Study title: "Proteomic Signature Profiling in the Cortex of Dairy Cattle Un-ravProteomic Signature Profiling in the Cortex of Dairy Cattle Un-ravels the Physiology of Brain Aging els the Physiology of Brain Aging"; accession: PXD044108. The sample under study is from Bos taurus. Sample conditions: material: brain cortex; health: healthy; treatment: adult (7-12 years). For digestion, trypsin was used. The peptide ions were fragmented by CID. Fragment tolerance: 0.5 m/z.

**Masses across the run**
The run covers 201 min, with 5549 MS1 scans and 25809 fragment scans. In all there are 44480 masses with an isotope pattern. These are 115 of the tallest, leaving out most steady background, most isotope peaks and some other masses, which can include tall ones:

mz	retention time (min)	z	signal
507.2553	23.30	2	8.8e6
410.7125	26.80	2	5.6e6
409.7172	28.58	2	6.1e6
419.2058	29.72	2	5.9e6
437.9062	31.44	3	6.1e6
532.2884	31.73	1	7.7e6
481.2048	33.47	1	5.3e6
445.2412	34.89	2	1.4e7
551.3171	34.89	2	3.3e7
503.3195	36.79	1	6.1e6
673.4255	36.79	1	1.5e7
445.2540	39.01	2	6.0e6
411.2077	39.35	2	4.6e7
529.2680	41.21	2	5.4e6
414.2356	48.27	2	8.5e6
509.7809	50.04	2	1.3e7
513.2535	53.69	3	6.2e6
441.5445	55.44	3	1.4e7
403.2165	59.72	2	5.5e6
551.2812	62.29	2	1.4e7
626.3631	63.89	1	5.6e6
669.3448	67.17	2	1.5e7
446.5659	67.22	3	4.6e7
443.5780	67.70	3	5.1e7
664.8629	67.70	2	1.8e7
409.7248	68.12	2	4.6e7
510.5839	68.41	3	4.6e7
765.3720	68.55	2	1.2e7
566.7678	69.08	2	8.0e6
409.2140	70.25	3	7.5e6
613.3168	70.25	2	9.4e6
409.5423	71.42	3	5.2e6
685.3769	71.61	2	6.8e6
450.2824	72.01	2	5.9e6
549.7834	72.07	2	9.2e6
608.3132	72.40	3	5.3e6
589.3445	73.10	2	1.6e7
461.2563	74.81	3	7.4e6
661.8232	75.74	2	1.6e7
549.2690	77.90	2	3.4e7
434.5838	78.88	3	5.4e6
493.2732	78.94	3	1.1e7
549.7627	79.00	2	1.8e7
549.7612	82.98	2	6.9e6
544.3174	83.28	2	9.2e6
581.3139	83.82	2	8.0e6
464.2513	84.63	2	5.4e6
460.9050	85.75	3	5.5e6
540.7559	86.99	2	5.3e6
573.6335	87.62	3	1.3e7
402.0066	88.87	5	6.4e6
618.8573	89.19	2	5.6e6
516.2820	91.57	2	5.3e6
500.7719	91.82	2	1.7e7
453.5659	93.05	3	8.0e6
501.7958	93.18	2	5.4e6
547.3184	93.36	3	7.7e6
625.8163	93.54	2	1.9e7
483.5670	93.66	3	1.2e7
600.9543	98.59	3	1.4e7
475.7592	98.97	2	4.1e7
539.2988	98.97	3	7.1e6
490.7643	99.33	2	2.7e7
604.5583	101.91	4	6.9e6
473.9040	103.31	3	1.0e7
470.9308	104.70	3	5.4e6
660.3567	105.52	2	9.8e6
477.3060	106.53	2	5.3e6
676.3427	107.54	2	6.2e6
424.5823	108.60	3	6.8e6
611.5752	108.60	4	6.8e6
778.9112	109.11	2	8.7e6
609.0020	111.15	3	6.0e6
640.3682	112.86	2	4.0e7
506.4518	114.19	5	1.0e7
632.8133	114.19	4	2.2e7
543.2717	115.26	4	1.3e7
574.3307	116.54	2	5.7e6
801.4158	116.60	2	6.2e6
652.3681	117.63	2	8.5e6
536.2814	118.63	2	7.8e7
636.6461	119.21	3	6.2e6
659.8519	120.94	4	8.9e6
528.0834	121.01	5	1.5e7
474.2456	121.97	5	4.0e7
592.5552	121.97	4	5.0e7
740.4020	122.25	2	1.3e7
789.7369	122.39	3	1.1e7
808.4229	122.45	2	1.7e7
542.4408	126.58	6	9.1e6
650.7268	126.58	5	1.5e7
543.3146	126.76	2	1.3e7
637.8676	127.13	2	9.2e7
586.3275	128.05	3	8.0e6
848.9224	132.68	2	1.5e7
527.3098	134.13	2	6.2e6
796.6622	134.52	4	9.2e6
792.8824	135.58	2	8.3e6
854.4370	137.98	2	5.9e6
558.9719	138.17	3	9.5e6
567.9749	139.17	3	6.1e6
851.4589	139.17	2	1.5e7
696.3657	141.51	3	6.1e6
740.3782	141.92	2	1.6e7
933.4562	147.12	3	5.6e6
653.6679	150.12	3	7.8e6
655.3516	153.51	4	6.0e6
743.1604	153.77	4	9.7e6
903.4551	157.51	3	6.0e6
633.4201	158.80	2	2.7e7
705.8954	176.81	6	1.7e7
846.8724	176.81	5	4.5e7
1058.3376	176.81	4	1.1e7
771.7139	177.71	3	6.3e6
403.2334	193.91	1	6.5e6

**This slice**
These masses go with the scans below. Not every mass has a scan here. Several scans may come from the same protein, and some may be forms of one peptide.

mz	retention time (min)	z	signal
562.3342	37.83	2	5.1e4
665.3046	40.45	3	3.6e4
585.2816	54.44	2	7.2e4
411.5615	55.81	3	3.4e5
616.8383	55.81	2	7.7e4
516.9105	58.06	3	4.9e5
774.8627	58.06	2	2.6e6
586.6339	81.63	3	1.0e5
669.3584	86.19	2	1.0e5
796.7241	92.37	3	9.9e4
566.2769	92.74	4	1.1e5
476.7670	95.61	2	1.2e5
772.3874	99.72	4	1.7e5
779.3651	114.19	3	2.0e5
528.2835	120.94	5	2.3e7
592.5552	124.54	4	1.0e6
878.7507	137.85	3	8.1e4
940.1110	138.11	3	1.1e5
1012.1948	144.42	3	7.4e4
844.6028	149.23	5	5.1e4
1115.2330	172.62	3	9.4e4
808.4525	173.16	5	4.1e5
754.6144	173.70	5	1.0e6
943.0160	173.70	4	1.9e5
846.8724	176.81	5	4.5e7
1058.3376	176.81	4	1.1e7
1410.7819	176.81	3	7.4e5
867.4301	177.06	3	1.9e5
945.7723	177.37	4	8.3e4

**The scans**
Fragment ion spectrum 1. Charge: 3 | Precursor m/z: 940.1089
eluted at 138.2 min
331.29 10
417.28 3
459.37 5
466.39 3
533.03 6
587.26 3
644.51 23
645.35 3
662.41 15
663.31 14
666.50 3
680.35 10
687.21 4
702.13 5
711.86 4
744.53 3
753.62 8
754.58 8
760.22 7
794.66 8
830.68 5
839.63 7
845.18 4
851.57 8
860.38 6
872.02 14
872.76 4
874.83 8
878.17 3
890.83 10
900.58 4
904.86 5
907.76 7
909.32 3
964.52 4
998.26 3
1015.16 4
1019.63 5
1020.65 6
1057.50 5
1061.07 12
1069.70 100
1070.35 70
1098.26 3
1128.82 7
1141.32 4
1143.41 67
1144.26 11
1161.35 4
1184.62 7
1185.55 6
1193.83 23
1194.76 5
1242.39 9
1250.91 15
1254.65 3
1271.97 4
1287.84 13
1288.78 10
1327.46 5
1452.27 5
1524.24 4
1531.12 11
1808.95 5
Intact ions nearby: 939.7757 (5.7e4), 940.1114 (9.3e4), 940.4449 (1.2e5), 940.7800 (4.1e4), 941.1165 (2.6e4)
Candidates, best first: {"ADMNTFPNFTFEDPKFEVVEKPQS as its M+1 isotope": "highly likely"}
Peaks accounted for:
y(3): 331.29
y(4): 459.37
y(11): 1287.84
y(11)++: 644.51
y(12)++: 702.13
y(15)++: 890.83
y(18)++: 1069.70
y(19)++: 1143.41
y(20)++: 1193.83
y(21)++: 1250.91
b(6): 680.35
y(22)-H2O+++: 872.02
b(6)-H2O: 662.41
y(11) iso1: 1288.78

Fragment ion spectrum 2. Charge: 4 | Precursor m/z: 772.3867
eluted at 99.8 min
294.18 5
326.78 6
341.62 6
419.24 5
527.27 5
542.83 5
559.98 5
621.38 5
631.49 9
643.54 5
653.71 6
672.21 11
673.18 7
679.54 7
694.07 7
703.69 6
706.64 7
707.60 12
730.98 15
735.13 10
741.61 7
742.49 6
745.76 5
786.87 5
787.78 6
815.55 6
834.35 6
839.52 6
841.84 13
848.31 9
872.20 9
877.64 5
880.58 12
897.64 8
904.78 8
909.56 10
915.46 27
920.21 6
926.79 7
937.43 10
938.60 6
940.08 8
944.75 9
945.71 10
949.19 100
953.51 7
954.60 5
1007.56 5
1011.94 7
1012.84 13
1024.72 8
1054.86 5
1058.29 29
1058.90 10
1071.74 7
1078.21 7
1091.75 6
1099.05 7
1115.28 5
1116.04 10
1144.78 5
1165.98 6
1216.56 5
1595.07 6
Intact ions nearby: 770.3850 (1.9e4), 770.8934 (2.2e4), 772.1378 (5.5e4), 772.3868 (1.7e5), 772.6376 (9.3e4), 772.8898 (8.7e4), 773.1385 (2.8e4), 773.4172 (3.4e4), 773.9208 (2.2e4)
Candidates, best first: {"LQTDQAEASKPTWGTQGDFSTTHALPAVK as its M+1 isotope": "more likely than not"}
From: Calcium dependent secretion activator (CADPS, F1MKZ3), if the peptide is right
Peaks accounted for:
y(5): 527.27
y(9): 937.43
y(10): 1024.72
y(15)++: 786.87
y(16)++: 815.55
y(20)++: 1071.74
y(21)++: 1115.28
y(26)+++: 915.46
b(16)++: 872.20
b(8)-H2O: 839.52
y(19)+++ or y(13)++: 672.21
y(27)+++ or b(18)-H2O++: 949.19
y(9) iso1: 938.60

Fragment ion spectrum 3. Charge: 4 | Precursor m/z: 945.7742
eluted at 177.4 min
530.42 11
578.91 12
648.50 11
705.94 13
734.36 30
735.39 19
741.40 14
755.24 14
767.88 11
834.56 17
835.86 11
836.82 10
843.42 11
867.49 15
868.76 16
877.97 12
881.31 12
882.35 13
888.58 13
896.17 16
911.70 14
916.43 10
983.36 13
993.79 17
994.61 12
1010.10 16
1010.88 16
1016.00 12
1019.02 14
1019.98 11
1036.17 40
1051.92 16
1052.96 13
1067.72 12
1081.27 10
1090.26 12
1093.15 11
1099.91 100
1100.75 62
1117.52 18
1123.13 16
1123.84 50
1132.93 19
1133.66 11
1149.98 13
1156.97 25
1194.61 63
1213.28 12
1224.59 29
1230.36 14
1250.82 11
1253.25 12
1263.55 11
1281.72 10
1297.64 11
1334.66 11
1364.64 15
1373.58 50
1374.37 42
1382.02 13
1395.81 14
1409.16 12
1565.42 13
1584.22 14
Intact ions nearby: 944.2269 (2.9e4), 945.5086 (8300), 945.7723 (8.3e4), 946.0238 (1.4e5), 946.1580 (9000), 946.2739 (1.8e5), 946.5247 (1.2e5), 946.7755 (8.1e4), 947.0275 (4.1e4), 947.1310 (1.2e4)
Candidates, best first: {"SLLVTLASHLPSDFTPAVHASLDKFLANVSTVLTSK": "highly likely"}
From: Hemoglobin subunit alpha (HBA, P01966) (or a close relative)
Peaks accounted for:
y(6): 648.50
y(8): 834.56
y(19)++: 1016.00
y(21)++: 1099.91
y(26)++: 1373.58
y(5)-NH3: 530.42
y(11) or b(11): 1132.93

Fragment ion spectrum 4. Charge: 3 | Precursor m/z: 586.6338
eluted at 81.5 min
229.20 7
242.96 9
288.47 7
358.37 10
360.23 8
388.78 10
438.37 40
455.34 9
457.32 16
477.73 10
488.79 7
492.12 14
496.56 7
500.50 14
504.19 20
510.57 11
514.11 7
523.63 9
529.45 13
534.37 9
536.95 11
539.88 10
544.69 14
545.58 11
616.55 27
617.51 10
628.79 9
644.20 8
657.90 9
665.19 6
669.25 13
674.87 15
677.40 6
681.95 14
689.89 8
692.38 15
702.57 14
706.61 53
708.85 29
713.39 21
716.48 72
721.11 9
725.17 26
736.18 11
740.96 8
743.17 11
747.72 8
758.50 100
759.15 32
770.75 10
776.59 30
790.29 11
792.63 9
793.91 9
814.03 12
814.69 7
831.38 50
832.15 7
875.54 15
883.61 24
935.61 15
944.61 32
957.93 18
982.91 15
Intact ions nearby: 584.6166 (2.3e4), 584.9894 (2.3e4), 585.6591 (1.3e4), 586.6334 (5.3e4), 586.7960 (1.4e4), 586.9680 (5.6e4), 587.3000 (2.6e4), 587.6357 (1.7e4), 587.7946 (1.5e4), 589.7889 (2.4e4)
Candidates, best first: {"KSLDQDPVVC(cam)AQEIR": "highly likely"}
From: Heat shock protein 105 kDa (HSPH1, Q0IIM3)
Peaks accounted for:
y(2): 288.47
y(5): 616.55
y(6): 776.59
y(7): 875.54
y(7)++: 438.37
b(8): 883.61
b(9)++: 492.12
b(13)++: 736.18
b(14)++: 792.63
y(6)-H2O: 758.50
y(12)-H2O++: 706.61
y(5) iso1: 617.51

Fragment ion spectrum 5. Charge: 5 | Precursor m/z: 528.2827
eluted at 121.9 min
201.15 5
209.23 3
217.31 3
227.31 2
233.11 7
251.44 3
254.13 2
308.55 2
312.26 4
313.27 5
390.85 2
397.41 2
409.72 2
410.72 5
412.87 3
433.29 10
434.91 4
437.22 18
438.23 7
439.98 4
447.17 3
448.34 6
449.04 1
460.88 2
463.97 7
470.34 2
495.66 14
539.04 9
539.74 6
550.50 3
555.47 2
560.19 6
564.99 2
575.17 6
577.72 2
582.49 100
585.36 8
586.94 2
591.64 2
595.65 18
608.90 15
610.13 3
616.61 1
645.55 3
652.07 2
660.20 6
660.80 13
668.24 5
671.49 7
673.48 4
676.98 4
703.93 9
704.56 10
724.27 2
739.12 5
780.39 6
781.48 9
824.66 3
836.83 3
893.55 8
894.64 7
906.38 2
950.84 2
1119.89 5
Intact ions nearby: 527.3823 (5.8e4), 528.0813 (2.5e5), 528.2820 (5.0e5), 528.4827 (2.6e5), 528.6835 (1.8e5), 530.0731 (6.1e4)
Candidates, best first: {"AVEHLDDLPGALSELSDLHAHKLR(cit)": "about even", "AVEHLDDLPGALSELSDLHAHKLR as its M+1 isotope": "less likely"}
From: Hemoglobin subunit alpha (HBA, P01966) (or a close relative), if the peptide is right
Peaks accounted for (top candidate):
y(11)++: 660.80
y(12)++: 703.93
y(16)+++: 582.49
b(4): 437.22
b(7): 780.39
b(8): 893.55
b(9)++ or y(8)++: 495.66
b(4) iso1: 438.23

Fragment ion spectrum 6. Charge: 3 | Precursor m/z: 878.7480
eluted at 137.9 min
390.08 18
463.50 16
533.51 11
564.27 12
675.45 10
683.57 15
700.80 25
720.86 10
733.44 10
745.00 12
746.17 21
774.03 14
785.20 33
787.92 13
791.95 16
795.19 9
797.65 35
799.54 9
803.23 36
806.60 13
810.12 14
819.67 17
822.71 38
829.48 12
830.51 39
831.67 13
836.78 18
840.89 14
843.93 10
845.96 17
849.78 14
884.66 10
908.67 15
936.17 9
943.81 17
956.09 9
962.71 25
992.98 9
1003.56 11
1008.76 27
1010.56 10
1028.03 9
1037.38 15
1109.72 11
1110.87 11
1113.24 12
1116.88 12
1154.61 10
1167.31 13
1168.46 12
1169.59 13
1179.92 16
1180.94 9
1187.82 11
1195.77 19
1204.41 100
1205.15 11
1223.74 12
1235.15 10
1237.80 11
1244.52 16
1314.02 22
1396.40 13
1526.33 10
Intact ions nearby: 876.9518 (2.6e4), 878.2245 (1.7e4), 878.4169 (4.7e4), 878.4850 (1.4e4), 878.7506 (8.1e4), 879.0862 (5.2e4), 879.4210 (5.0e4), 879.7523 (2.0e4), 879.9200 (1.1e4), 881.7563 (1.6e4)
Candidates, best first: {"LLPFHLQLFQNN(deam)C(cam)GESDQDTEK": "less likely", "LLPFHLQLFQN(deam)NC(cam)GESDQDTEK": "less likely", "LLPFHLQLFQNNC(cam)GESDQDTEK as its M+1 isotope": "less likely", "LLPFHLQLFQ(deam)NNC(cam)GESDQDTEK": "less likely"}
From: ENDOD1 protein (ENDOD1, A7YY77)
Peaks accounted for (top candidate):
y(7): 822.71
y(9): 1008.76
y(20)++: 1204.41
b(7): 849.78
b(8): 962.71
b(9): 1109.72
b(10): 1237.80

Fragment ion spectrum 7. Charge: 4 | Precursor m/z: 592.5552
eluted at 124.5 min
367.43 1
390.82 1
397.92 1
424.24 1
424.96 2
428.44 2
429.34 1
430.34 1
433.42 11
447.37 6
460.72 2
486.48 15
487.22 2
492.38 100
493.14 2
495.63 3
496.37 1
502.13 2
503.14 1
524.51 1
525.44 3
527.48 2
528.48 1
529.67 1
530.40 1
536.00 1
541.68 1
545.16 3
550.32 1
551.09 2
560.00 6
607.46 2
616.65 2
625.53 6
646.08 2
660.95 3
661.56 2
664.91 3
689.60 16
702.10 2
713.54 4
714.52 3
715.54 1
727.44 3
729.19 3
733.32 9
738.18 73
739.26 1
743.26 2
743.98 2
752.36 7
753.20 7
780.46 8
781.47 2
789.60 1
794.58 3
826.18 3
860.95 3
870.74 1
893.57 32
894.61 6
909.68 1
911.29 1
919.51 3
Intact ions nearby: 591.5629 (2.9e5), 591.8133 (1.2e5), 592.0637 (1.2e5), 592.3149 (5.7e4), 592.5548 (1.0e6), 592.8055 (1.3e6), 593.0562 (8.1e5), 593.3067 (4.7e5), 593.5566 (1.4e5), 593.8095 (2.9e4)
Candidates, best first: {"AVEHLDDLPGALSELSDLHAHK": "almost certain"}
From: Hemoglobin subunit alpha (HBA, P01966) (or a close relative)
Peaks accounted for:
y(4): 492.38
y(11)++: 625.53
y(12)++: 660.95
y(13)++: 689.60
y(14)++: 738.18
y(15)++: 794.58
y(20)+++: 733.32
b(7): 780.46
b(8): 893.57
y(14)-H2O+++: 486.48
b(7) iso1: 781.47
b(8) iso1: 894.61

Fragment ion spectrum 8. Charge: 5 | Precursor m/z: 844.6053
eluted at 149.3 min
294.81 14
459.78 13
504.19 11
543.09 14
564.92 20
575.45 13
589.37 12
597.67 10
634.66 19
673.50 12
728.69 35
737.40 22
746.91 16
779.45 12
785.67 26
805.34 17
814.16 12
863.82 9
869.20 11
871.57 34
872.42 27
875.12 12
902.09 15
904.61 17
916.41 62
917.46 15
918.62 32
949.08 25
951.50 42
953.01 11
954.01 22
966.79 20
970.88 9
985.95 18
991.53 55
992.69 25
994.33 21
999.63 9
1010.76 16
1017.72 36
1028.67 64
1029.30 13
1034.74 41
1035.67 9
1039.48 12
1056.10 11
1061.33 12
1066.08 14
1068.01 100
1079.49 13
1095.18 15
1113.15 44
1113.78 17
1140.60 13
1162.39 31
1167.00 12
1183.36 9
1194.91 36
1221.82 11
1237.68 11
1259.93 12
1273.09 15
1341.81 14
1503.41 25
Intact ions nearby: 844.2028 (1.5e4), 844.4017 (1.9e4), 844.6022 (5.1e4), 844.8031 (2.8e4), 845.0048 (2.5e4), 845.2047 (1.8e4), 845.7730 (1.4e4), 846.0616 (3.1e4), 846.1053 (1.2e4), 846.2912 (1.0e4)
Candidates, best first: {"KDDNNESDVVENLDEIYHTGTFVQIHEMQDLGDKLR as its M+2 isotope": "about even", "KDDNNESDVVEN(deam)LDEIYHTGTFVQIHEMQDLGDKLR as its M+1 isotope": "less likely"}
From: Lon protease homolog, mitochondrial (LONP1, Q59HJ6), if the peptide is right
Peaks accounted for (top candidate):
y(11): 1341.81
y(19)++: 1113.15
y(25)+++: 991.53
y(26)+++: 1034.74
y(27)+++: 1068.01
b(8)++: 459.78
y(20)++ or b(21)++: 1194.91

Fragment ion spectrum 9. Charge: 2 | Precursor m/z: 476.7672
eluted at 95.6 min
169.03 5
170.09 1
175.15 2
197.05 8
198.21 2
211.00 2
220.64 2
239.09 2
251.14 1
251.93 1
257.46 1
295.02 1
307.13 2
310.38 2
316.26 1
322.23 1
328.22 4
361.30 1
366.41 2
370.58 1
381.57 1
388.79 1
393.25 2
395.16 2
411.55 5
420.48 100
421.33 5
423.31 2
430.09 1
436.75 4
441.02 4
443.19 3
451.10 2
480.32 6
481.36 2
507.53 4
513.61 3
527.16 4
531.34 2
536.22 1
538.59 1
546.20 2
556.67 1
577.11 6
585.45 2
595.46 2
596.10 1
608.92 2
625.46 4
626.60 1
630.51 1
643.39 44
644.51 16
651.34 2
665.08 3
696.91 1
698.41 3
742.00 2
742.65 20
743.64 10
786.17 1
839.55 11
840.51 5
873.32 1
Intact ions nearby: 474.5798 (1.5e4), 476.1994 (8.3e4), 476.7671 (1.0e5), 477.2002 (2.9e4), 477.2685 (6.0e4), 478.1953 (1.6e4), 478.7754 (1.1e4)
Candidates, best first: {"IPVYSAFR": "almost certain"}
From: ENDOD1 protein (ENDOD1, A7YY77)
Peaks accounted for:
y(1): 175.15
y(4): 480.32
y(5): 643.39
y(6): 742.65
y(7): 839.55
y(7)++: 420.48
y(5)-H2O: 625.46
y(4) iso1: 481.36
y(5)-H2O iso1: 626.60
y(5) iso1: 644.51
y(6) iso1: 743.64
y(7) iso1: 840.51

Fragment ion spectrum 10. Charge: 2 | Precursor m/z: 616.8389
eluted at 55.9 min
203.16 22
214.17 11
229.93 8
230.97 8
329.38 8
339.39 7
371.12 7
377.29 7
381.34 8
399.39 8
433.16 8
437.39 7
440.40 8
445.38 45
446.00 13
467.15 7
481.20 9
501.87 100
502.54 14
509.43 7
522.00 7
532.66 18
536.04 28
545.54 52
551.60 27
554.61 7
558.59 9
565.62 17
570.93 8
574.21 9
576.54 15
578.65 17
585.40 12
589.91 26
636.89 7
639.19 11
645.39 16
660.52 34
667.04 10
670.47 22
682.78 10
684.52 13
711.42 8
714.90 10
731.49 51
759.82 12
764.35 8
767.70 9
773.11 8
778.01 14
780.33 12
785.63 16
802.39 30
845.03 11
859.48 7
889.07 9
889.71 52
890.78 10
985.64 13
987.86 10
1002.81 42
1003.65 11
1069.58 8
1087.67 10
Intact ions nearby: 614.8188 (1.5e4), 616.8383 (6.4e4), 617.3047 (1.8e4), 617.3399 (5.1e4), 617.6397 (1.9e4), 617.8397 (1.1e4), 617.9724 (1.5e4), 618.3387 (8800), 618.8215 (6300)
Candidates, best first: {"MVLSAADKGNVK": "almost certain"}
From: Hemoglobin subunit alpha (HBA, P01966) (or a close relative)
Peaks accounted for:
y(5): 545.54
y(6): 660.52
y(7): 731.49
y(8): 802.39
y(9): 889.71
y(9)++: 445.38
y(10): 1002.81
y(10)++: 501.87
y(11)++: 551.60
b(5): 502.54
y(4)-H2O: 399.39
y(8)-NH3: 785.63
y(10)-NH3: 985.64
b(7)-H2O: 670.47
b(11)-NH3: 1069.58
a(2): 203.16
y(9) iso1: 890.78
y(10) iso1: 1003.65

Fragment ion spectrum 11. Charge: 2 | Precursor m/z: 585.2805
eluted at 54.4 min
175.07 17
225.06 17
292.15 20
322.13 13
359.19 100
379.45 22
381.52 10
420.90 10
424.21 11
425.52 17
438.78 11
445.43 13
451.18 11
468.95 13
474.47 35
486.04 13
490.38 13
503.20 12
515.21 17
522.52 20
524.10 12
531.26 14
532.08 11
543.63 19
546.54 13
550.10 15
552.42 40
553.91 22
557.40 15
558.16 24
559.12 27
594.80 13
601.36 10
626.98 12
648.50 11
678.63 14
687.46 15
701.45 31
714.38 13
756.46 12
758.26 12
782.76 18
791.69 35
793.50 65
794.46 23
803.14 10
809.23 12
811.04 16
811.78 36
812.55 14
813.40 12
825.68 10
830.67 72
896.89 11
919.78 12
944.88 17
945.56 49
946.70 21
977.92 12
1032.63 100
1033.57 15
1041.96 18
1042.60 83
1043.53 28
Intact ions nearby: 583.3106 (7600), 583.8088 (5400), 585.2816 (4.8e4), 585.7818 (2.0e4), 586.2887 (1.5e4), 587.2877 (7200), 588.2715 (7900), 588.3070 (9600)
Candidates, best first: {"HSDENLDLAR": "almost certain"}
From: Lon protease homolog, mitochondrial (LONP1, Q59HJ6)
Peaks accounted for:
y(1): 175.07
y(3): 359.19
y(4): 474.47
y(6): 701.45
y(7): 830.67
y(8): 945.56
y(9): 1032.63
b(2): 225.06
b(3)-H2O: 322.13
b(4)-H2O: 451.18
b(7)-H2O: 793.50
b(7)-H2O iso1: 794.46
y(8) iso1: 946.70
y(9) iso1: 1033.57

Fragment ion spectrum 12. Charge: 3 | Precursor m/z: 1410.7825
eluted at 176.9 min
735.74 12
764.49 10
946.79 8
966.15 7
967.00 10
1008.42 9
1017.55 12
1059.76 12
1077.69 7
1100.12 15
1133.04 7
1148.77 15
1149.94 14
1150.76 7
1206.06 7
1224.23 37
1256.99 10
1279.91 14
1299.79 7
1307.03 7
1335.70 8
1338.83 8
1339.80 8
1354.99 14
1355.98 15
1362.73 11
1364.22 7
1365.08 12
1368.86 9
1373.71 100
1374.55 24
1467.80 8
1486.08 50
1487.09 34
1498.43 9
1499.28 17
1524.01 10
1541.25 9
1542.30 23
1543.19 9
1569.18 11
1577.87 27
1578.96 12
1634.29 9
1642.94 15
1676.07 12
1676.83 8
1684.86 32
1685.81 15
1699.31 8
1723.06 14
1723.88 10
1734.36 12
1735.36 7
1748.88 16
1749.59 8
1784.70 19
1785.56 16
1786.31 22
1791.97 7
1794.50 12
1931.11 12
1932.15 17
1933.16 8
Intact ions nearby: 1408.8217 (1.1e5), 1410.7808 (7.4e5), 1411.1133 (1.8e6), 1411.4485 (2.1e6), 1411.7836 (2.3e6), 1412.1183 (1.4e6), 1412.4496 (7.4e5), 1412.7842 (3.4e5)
Candidates, best first: {"LLSHSLLVTLASHLPSDFTPAVHASLDKFLANVSTVLTSK": "highly likely"}
From: Hemoglobin subunit alpha (HBA, P01966) (or a close relative)
Peaks accounted for:
y(7): 735.74
y(12): 1279.91
y(16): 1723.06
y(18): 1931.11
y(18)++: 966.15
y(26)++: 1373.71
y(28)++: 1498.43
y(29)++: 1542.30
y(31)++: 1634.29
y(32)++: 1684.86
y(33)++: 1734.36
y(38)+++: 1335.70
b(7): 764.49
b(10): 1077.69
b(11): 1148.77
b(14): 1486.08
b(18): 1932.15
b(18)++: 967.00
b(26)++: 1354.99
b(32)++: 1699.31
b(33)++: 1748.88
b(34)++: 1791.97
b(37)+++: 1299.79
y(26)-H2O++: 1364.22
b(9)-H2O: 946.79
b(10)-H2O: 1059.76
b(14) iso1: 1487.09
y(16) iso1: 1723.88
b(18) iso1: 1933.16

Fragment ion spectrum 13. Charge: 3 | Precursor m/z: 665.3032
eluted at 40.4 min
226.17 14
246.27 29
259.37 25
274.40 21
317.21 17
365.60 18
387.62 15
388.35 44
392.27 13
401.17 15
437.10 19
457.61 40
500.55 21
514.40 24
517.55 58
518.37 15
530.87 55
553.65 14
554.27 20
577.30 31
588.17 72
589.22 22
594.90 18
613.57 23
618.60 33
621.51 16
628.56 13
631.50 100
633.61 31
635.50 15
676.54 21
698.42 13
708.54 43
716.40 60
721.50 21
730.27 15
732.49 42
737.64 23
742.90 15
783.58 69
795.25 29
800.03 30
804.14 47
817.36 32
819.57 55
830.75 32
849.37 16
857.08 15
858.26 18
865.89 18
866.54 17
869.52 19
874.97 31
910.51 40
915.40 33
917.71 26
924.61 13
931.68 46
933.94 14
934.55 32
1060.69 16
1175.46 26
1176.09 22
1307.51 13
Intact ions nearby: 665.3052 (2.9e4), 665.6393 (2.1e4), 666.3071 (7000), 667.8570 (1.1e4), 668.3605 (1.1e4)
Candidates, best first: {"KIEESETNEDSTNEAAAR": "almost certain"}
From: Oxidation resistance protein 1 (OXR1, A5PKL1)
Peaks accounted for:
y(2): 246.27
y(3): 317.21
y(4): 388.35
y(5): 517.55
y(5)++: 259.37
y(6): 631.50
y(7): 732.49
y(8): 819.57
y(9): 934.55
b(6): 716.40
b(7): 817.36
b(8): 931.68
b(9): 1060.69
b(9)++: 530.87
b(10): 1175.46
b(10)++: 588.17
b(14)++: 804.14
b(16)++: 874.97
b(17)++: 910.51
y(17)-H2O++: 924.61
b(6)-H2O: 698.42
y(5) iso1: 518.37

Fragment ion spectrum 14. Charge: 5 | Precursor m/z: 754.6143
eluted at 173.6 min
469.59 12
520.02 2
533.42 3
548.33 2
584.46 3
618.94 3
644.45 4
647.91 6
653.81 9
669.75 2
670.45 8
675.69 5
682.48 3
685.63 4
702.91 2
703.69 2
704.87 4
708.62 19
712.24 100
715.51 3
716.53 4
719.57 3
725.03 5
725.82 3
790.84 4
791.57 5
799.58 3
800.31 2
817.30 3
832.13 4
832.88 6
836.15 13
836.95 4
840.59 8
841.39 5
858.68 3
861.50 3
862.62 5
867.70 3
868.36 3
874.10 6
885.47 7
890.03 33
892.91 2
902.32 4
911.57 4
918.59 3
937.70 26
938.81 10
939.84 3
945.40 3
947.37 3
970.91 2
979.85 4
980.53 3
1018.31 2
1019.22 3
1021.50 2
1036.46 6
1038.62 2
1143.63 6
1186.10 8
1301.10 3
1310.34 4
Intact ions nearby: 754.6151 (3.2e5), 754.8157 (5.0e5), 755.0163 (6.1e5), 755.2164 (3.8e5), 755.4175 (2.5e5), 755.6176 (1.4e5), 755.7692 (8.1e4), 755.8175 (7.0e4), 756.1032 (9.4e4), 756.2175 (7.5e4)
Candidates, best first: {"VDPVNFKLLSHSLLVTLASHLPSDFTPAVHASLDK": "highly likely"}
From: Hemoglobin subunit alpha (HBA, P01966) (or a close relative)
Peaks accounted for:
y(5): 533.42
y(6): 670.45
y(8): 840.59
y(9): 937.70
y(9)++: 469.59
y(10): 1038.62
y(9) iso1: 938.81

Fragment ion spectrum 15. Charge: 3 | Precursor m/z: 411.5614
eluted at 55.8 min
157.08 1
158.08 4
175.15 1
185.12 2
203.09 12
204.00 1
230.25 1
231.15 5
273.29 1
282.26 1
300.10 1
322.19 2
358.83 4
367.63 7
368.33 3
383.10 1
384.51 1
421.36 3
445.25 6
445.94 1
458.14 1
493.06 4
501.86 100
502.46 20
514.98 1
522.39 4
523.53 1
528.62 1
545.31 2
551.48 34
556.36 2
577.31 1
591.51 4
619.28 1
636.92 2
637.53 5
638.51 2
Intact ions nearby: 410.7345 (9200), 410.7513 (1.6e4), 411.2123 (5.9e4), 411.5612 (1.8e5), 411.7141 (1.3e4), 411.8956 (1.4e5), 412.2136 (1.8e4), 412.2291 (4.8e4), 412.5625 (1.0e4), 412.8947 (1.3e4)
The same neutral mass as scan 10, in a different charge state and at about the same time. The peaks in common include that scan's y(9)++, y(10)++ and y(11)++.
Candidates, best first: {"MVLSAADKGNVK": "highly likely"}
From: Hemoglobin subunit alpha (HBA, P01966) (or a close relative)
Peaks accounted for:
y(9)++: 445.25
y(10)++: 501.86
y(11)++: 551.48
b(2): 231.15
a(2): 203.09

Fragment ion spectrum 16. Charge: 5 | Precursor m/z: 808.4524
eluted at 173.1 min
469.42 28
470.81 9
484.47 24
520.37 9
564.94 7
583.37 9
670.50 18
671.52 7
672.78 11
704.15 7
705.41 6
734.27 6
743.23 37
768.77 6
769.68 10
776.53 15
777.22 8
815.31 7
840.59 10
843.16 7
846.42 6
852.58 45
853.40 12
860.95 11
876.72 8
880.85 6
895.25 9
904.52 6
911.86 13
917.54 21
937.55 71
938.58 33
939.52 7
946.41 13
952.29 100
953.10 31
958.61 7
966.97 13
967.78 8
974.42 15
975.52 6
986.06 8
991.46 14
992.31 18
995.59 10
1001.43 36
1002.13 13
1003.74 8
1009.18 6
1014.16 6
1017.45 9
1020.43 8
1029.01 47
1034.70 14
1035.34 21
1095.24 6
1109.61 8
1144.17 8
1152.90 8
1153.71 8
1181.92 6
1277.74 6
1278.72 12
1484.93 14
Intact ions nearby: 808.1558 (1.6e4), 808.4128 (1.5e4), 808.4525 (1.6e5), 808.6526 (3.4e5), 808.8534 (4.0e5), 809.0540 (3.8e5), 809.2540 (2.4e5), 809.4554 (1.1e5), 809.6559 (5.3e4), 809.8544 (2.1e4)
Against scan 14, the neutral mass is about 269.19 Da heavier. Shared peaks include scan 14's y(6), y(8), y(9) and y(9)++.
Candidates, best first: {"LRVDPVNFKLLSHSLLVTLASHLPSDFTPAVHASLDK": "highly likely"}
From: Hemoglobin subunit alpha (HBA, P01966) (or a close relative)
Peaks accounted for:
y(6): 670.50
y(7): 769.68
y(8): 840.59
y(9): 937.55
y(9)++: 469.42
y(14): 1484.93
y(14)++: 743.23
y(17)++: 911.86
y(19)++: 1003.74
b(4): 484.47
b(15)++: 860.95
b(16)++: 917.54
b(17)++: 966.97
b(18)++: 1017.45
b(20)++: 1109.61
b(21)++: 1152.90
b(23)+++: 852.58
b(26)+++: 952.29
b(7)-H2O: 776.53
y(6) iso1: 671.52
y(9) iso1: 938.58

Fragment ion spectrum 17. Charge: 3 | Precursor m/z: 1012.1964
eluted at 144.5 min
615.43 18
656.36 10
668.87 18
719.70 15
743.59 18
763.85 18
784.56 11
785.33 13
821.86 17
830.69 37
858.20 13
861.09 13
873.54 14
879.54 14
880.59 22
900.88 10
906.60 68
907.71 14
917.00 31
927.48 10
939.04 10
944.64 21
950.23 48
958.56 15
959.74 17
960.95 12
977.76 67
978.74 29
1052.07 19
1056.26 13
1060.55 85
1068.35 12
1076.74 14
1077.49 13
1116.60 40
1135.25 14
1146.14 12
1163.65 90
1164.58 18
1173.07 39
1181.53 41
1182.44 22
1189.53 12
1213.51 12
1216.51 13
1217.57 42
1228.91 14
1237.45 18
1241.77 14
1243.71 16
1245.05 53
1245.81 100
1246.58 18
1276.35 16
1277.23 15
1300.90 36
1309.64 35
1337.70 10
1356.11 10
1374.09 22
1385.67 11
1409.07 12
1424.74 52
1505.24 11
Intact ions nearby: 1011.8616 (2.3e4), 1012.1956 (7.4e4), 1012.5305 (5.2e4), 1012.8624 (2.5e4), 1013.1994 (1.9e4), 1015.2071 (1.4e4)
Candidates, best first: {"SVTEQ(deam)GAELSNEERNLLSVAYKNVVGAR": "about even", "SVTEQGAELSN(deam)EERNLLSVAYKNVVGAR": "less likely"}
From: 14-3-3 protein zeta/delta (YWHAZ, P63103)
Peaks accounted for (top candidate):
y(6): 615.43
y(7): 743.59
y(8): 906.60
y(9): 977.76
y(10): 1076.74
y(11): 1163.65
y(17)++: 959.74
y(19)++: 1060.55
y(20)++: 1116.60
y(21)++: 1181.53
y(23)++: 1245.05
y(24)++: 1309.64
y(26)++: 1424.74
y(26)+++: 950.23
b(7)-H2O: 656.36
b(8)-H2O: 785.33
b(20)-H2O++: 1056.26
y(15)++ or y(23)+++: 830.69
y(8) iso1: 907.71
y(9) iso1: 978.74
y(11) iso1: 1164.58

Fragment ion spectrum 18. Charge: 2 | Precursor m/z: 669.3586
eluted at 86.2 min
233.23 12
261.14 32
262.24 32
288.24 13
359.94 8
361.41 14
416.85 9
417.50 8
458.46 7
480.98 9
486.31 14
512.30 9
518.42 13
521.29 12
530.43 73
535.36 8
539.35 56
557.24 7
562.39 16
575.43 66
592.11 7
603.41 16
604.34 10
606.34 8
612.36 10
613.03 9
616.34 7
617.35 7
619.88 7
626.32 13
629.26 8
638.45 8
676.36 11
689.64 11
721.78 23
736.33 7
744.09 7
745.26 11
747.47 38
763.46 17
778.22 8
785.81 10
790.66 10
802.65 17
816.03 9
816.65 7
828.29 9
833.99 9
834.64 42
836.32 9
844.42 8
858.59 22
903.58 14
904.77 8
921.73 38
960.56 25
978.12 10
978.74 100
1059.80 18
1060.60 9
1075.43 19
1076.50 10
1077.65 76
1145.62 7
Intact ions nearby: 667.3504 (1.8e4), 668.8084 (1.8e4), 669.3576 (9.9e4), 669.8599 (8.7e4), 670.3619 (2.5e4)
Candidates, best first: {"IFVGSSATGTELR": "almost certain"}
From: a variant or close relative of Synaptotagmin-1 (SYT1, P48018)
Peaks accounted for:
y(2): 288.24
y(4): 518.42
y(5): 575.43
y(6): 676.36
y(7): 747.47
y(8): 834.64
y(9): 921.73
y(10): 978.74
y(11): 1077.65
y(11)++: 539.35
y(12)++: 613.03
b(2): 261.14
b(8): 763.46
y(5)-H2O: 557.24
y(8)-H2O: 816.65
y(10)-H2O: 960.56
b(5)-H2O: 486.31
b(9)-H2O: 802.65
b(12)-H2O: 1145.62
a(2): 233.23
y(3) or b(4): 417.50
b(10)-H2O or y(9)-H2O: 903.58

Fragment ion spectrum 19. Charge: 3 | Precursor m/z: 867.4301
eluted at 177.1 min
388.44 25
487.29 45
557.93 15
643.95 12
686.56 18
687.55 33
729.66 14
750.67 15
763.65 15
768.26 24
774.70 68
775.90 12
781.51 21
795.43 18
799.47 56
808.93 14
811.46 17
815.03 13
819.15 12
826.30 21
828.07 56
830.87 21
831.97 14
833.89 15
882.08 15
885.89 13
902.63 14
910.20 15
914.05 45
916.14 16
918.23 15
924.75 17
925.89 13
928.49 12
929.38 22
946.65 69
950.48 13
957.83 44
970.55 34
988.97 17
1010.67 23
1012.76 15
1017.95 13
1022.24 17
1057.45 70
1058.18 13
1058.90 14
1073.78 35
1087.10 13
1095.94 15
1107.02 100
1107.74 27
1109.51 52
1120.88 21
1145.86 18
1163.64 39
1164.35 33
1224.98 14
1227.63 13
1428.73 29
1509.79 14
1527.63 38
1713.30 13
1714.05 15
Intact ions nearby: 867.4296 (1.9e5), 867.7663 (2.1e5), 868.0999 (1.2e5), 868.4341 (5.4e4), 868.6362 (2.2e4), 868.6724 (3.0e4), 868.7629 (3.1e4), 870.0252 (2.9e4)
Candidates, best first: {"ASDSPIDLFYGDFVGEISEAVIQK": "almost certain"}
From: Guanine deaminase (GDA, A0AAA9S969)
Peaks accounted for:
y(3): 388.44
y(4): 487.29
y(6): 687.55
y(7): 774.70
y(10): 1073.78
y(15)++: 828.07
y(20)++: 1120.88
y(21)++: 1164.35
b(7): 686.56
b(8): 799.47
b(9): 946.65
b(10): 1109.51
b(13): 1428.73
b(14): 1527.63
b(16): 1714.05
b(17)++: 914.05
b(18)++: 957.83
b(19)++: 1022.24
b(20)++: 1057.45
b(21)++: 1107.02
b(22)++: 1163.64
b(23)++: 1227.63
b(8)-H2O: 781.51
b(9)-H2O: 928.49
b(14)-H2O: 1509.79
y(7) iso1: 775.90

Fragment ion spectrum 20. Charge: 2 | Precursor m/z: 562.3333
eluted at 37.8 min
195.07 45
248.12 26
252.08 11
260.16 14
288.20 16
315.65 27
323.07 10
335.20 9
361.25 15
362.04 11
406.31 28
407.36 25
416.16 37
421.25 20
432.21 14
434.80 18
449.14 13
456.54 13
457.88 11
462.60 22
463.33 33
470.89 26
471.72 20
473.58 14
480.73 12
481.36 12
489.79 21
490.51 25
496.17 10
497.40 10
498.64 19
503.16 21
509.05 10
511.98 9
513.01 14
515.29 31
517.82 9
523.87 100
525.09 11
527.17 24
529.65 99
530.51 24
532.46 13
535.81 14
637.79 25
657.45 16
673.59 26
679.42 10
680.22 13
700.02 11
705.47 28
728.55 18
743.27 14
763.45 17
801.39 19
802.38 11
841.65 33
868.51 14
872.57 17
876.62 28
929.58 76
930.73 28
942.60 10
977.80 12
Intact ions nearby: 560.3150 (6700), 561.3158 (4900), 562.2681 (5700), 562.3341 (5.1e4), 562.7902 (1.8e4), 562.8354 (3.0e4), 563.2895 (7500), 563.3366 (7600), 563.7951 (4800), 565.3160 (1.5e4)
Candidates, best first: {"GHGAKVAAALTK": "almost certain"}
From: Hemoglobin subunit alpha (HBA, P01966) (or a close relative)
Peaks accounted for:
y(2): 248.12
y(3): 361.25
y(4): 432.21
y(5): 503.16
y(7): 673.59
y(8): 801.39
y(9): 872.57
y(10): 929.58
b(2): 195.07
b(3): 252.08
b(4): 323.07
b(9): 763.45
b(10): 876.62
y(8) iso1: 802.38
y(10) iso1: 930.73

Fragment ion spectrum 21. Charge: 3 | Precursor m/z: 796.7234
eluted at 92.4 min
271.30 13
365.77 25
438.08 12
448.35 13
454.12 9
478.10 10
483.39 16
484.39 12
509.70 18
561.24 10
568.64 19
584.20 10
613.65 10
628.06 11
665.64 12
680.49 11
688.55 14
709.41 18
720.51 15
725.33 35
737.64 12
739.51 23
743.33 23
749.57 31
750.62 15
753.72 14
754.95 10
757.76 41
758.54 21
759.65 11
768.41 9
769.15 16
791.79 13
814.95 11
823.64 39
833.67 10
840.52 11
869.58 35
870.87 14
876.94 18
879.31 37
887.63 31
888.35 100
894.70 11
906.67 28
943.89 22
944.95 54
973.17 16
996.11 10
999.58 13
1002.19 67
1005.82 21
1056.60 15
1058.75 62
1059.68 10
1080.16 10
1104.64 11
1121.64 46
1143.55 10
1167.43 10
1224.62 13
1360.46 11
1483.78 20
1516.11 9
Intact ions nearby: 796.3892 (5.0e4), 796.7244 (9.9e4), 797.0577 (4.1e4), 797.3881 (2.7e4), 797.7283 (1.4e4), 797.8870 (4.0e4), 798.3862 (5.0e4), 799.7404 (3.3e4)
Candidates, best first: {"TGLNNLEMPTKEGDQAADNLQK as its M+1 isotope": "about even", "TGLNN(deam)LEMPTKEGDQAADNLQK": "less likely", "TGLN(deam)NLEMPTKEGDQAADNLQK": "less likely"}
From: Oxidation resistance protein 1 (OXR1, A5PKL1)
Peaks accounted for (top candidate):
y(6): 688.55
y(8): 887.63
y(13)++: 709.41
y(14)++: 757.76
y(15)++: 823.64
y(16)++: 888.35
y(17)++: 944.95
y(19)++: 1058.75
y(21)++: 1143.55
b(7)-NH3: 725.33
b(17)-H2O++: 876.94

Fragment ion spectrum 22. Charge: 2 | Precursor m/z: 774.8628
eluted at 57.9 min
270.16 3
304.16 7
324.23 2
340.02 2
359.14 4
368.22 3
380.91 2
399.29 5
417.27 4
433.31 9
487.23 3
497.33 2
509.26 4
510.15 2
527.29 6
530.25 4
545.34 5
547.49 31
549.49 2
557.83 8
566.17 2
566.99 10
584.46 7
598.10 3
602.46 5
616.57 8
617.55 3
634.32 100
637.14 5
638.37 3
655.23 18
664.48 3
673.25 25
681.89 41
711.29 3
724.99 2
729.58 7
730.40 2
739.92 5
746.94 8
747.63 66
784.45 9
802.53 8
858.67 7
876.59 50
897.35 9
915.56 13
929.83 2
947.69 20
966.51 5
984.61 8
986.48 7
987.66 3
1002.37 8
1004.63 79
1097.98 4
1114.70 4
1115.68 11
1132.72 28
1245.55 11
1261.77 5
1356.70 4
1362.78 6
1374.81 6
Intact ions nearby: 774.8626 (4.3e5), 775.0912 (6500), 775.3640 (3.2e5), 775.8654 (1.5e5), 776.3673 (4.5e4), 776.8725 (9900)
Candidates, best first: {"SVTEQGAELSNEER": "almost certain"}
From: 14-3-3 protein zeta/delta (YWHAZ, P63103)
Peaks accounted for:
y(2): 304.16
y(3): 433.31
y(4): 547.49
y(5): 634.32
y(6): 747.63
y(7): 876.59
y(8): 947.69
y(9): 1004.63
y(10): 1132.72
y(10)++: 566.99
y(11): 1261.77
y(12): 1362.78
y(12)++: 681.89
b(4): 417.27
b(5): 545.34
b(6): 602.46
b(8): 802.53
b(9): 915.56
b(10): 1002.37
b(12): 1245.55
b(13): 1374.81
y(6)-H2O: 729.58
y(7)-H2O: 858.67
y(9)-H2O: 986.48
y(10)-H2O: 1114.70
y(10)-NH3: 1115.68
y(10)-H2O++: 557.83
b(3)-H2O: 270.16
b(4)-H2O: 399.29
b(5)-H2O: 527.29
b(6)-H2O: 584.46
b(8)-H2O: 784.45
b(10)-H2O: 984.61
b(13)-H2O: 1356.70
b(7) or y(12)-H2O++: 673.25

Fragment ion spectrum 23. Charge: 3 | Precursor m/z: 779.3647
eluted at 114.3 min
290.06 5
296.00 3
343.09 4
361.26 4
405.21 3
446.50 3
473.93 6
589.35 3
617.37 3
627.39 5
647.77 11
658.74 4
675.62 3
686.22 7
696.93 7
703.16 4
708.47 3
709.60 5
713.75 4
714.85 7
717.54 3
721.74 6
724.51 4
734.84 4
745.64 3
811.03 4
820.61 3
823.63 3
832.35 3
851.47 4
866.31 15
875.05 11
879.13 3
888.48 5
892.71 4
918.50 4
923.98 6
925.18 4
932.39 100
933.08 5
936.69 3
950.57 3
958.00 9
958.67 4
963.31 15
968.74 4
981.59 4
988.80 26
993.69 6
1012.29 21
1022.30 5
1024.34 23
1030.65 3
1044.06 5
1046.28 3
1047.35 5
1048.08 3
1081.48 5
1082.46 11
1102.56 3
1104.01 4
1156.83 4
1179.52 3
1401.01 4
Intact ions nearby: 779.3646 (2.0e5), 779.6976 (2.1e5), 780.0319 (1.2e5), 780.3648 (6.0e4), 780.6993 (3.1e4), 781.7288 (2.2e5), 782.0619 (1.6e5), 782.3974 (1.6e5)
Candidates, best first: {"SSDAIDQINVHYGGVMNLC(cam)SR": "almost certain"}
From: Plasma membrane calcium-transporting ATPase 4 (ATP2B4, D3K0R6)
Peaks accounted for:
y(11)++: 647.77
y(12)++: 696.93
y(16)++: 932.39
y(17)++: 988.80
y(18)++: 1024.34
b(3): 290.06
b(4): 361.26
b(6): 589.35
b(18)++: 958.00
y(8)-H2O: 918.50
y(15)-NH3++: 866.31
b(4)-H2O: 343.09

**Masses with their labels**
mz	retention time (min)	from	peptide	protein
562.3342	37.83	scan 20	GHGAKVAAALTK	HBA (or a close relative)
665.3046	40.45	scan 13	KIEESETNEDSTNEAAAR	OXR1
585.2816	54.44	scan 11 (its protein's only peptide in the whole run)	HSDENLDLAR	LONP1 (rests on one peptide)
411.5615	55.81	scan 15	MVLSAADKGNVK	HBA (or a close relative)
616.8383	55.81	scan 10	MVLSAADKGNVK	HBA (or a close relative)
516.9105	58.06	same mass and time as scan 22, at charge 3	SVTEQGAELSNEER	YWHAZ
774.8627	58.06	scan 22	SVTEQGAELSNEER	YWHAZ
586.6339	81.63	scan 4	KSLDQDPVVC(cam)AQEIR	HSPH1
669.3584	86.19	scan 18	IFVGSSATGTELR	a variant or close relative of SYT1
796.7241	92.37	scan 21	TGLNNLEMPTKEGDQAADNLQK as its M+1 isotope (uncertain)	OXR1
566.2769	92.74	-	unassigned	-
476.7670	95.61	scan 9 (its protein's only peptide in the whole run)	IPVYSAFR	ENDOD1 (rests on one peptide)
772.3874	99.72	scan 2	LQTDQAEASKPTWGTQGDFSTTHALPAVK as its M+1 isotope (uncertain)	CADPS, if the peptide is right
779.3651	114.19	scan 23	SSDAIDQINVHYGGVMNLC(cam)SR	ATP2B4
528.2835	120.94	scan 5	AVEHLDDLPGALSELSDLHAHKLR(cit) (uncertain)	HBA (or a close relative), if the peptide is right
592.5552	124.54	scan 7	AVEHLDDLPGALSELSDLHAHK	HBA (or a close relative)
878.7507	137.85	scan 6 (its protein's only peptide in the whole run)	LLPFHLQLFQNN(deam)C(cam)GESDQDTEK (modification uncertain)	ENDOD1 (rests on one peptide)
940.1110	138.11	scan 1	ADMNTFPNFTFEDPKFEVVEKPQS as its M+1 isotope	-
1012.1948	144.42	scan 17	SVTEQ(deam)GAELSNEERNLLSVAYKNVVGAR (site uncertain)	YWHAZ
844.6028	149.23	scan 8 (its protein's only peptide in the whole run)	KDDNNESDVVENLDEIYHTGTFVQIHEMQDLGDKLR as its M+2 isotope (only a guess)	LONP1, if the peptide is right (rests on one peptide)
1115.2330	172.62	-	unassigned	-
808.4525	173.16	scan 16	LRVDPVNFKLLSHSLLVTLASHLPSDFTPAVHASLDK	HBA (or a close relative)
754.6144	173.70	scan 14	VDPVNFKLLSHSLLVTLASHLPSDFTPAVHASLDK	HBA (or a close relative)
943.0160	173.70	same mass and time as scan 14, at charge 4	VDPVNFKLLSHSLLVTLASHLPSDFTPAVHASLDK	HBA (or a close relative)
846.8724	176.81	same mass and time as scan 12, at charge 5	LLSHSLLVTLASHLPSDFTPAVHASLDKFLANVSTVLTSK	HBA (or a close relative)
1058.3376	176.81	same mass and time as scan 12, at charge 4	LLSHSLLVTLASHLPSDFTPAVHASLDKFLANVSTVLTSK	HBA (or a close relative)
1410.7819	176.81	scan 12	LLSHSLLVTLASHLPSDFTPAVHASLDKFLANVSTVLTSK	HBA (or a close relative)
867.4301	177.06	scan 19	ASDSPIDLFYGDFVGEISEAVIQK	GDA
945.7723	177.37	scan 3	SLLVTLASHLPSDFTPAVHASLDKFLANVSTVLTSK	HBA (or a close relative)

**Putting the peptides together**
- Scans 3, 7, 10, 12, 14, 15, 16 and 20: 7 peptides of Hemoglobin subunit alpha (HBA, P01966). These scans cover residues 1-12 and 58-140 of its 142 residues. Scan 5 may belong here too.
- Scans 6 and 9: 2 peptides of ENDOD1 protein (ENDOD1, A7YY77). These scans cover residues 75-82 and 257-278 of its 500 residues.
- Scans 13 and 21: 2 peptides of Oxidation resistance protein 1 (OXR1, A5PKL1). These scans cover residues 413-434 and 631-648 of its 872 residues.
- Scans 17 and 22: 2 peptides of 14-3-3 protein zeta/delta (YWHAZ, P63103). These scans cover residues 28-55 of its 245 residues.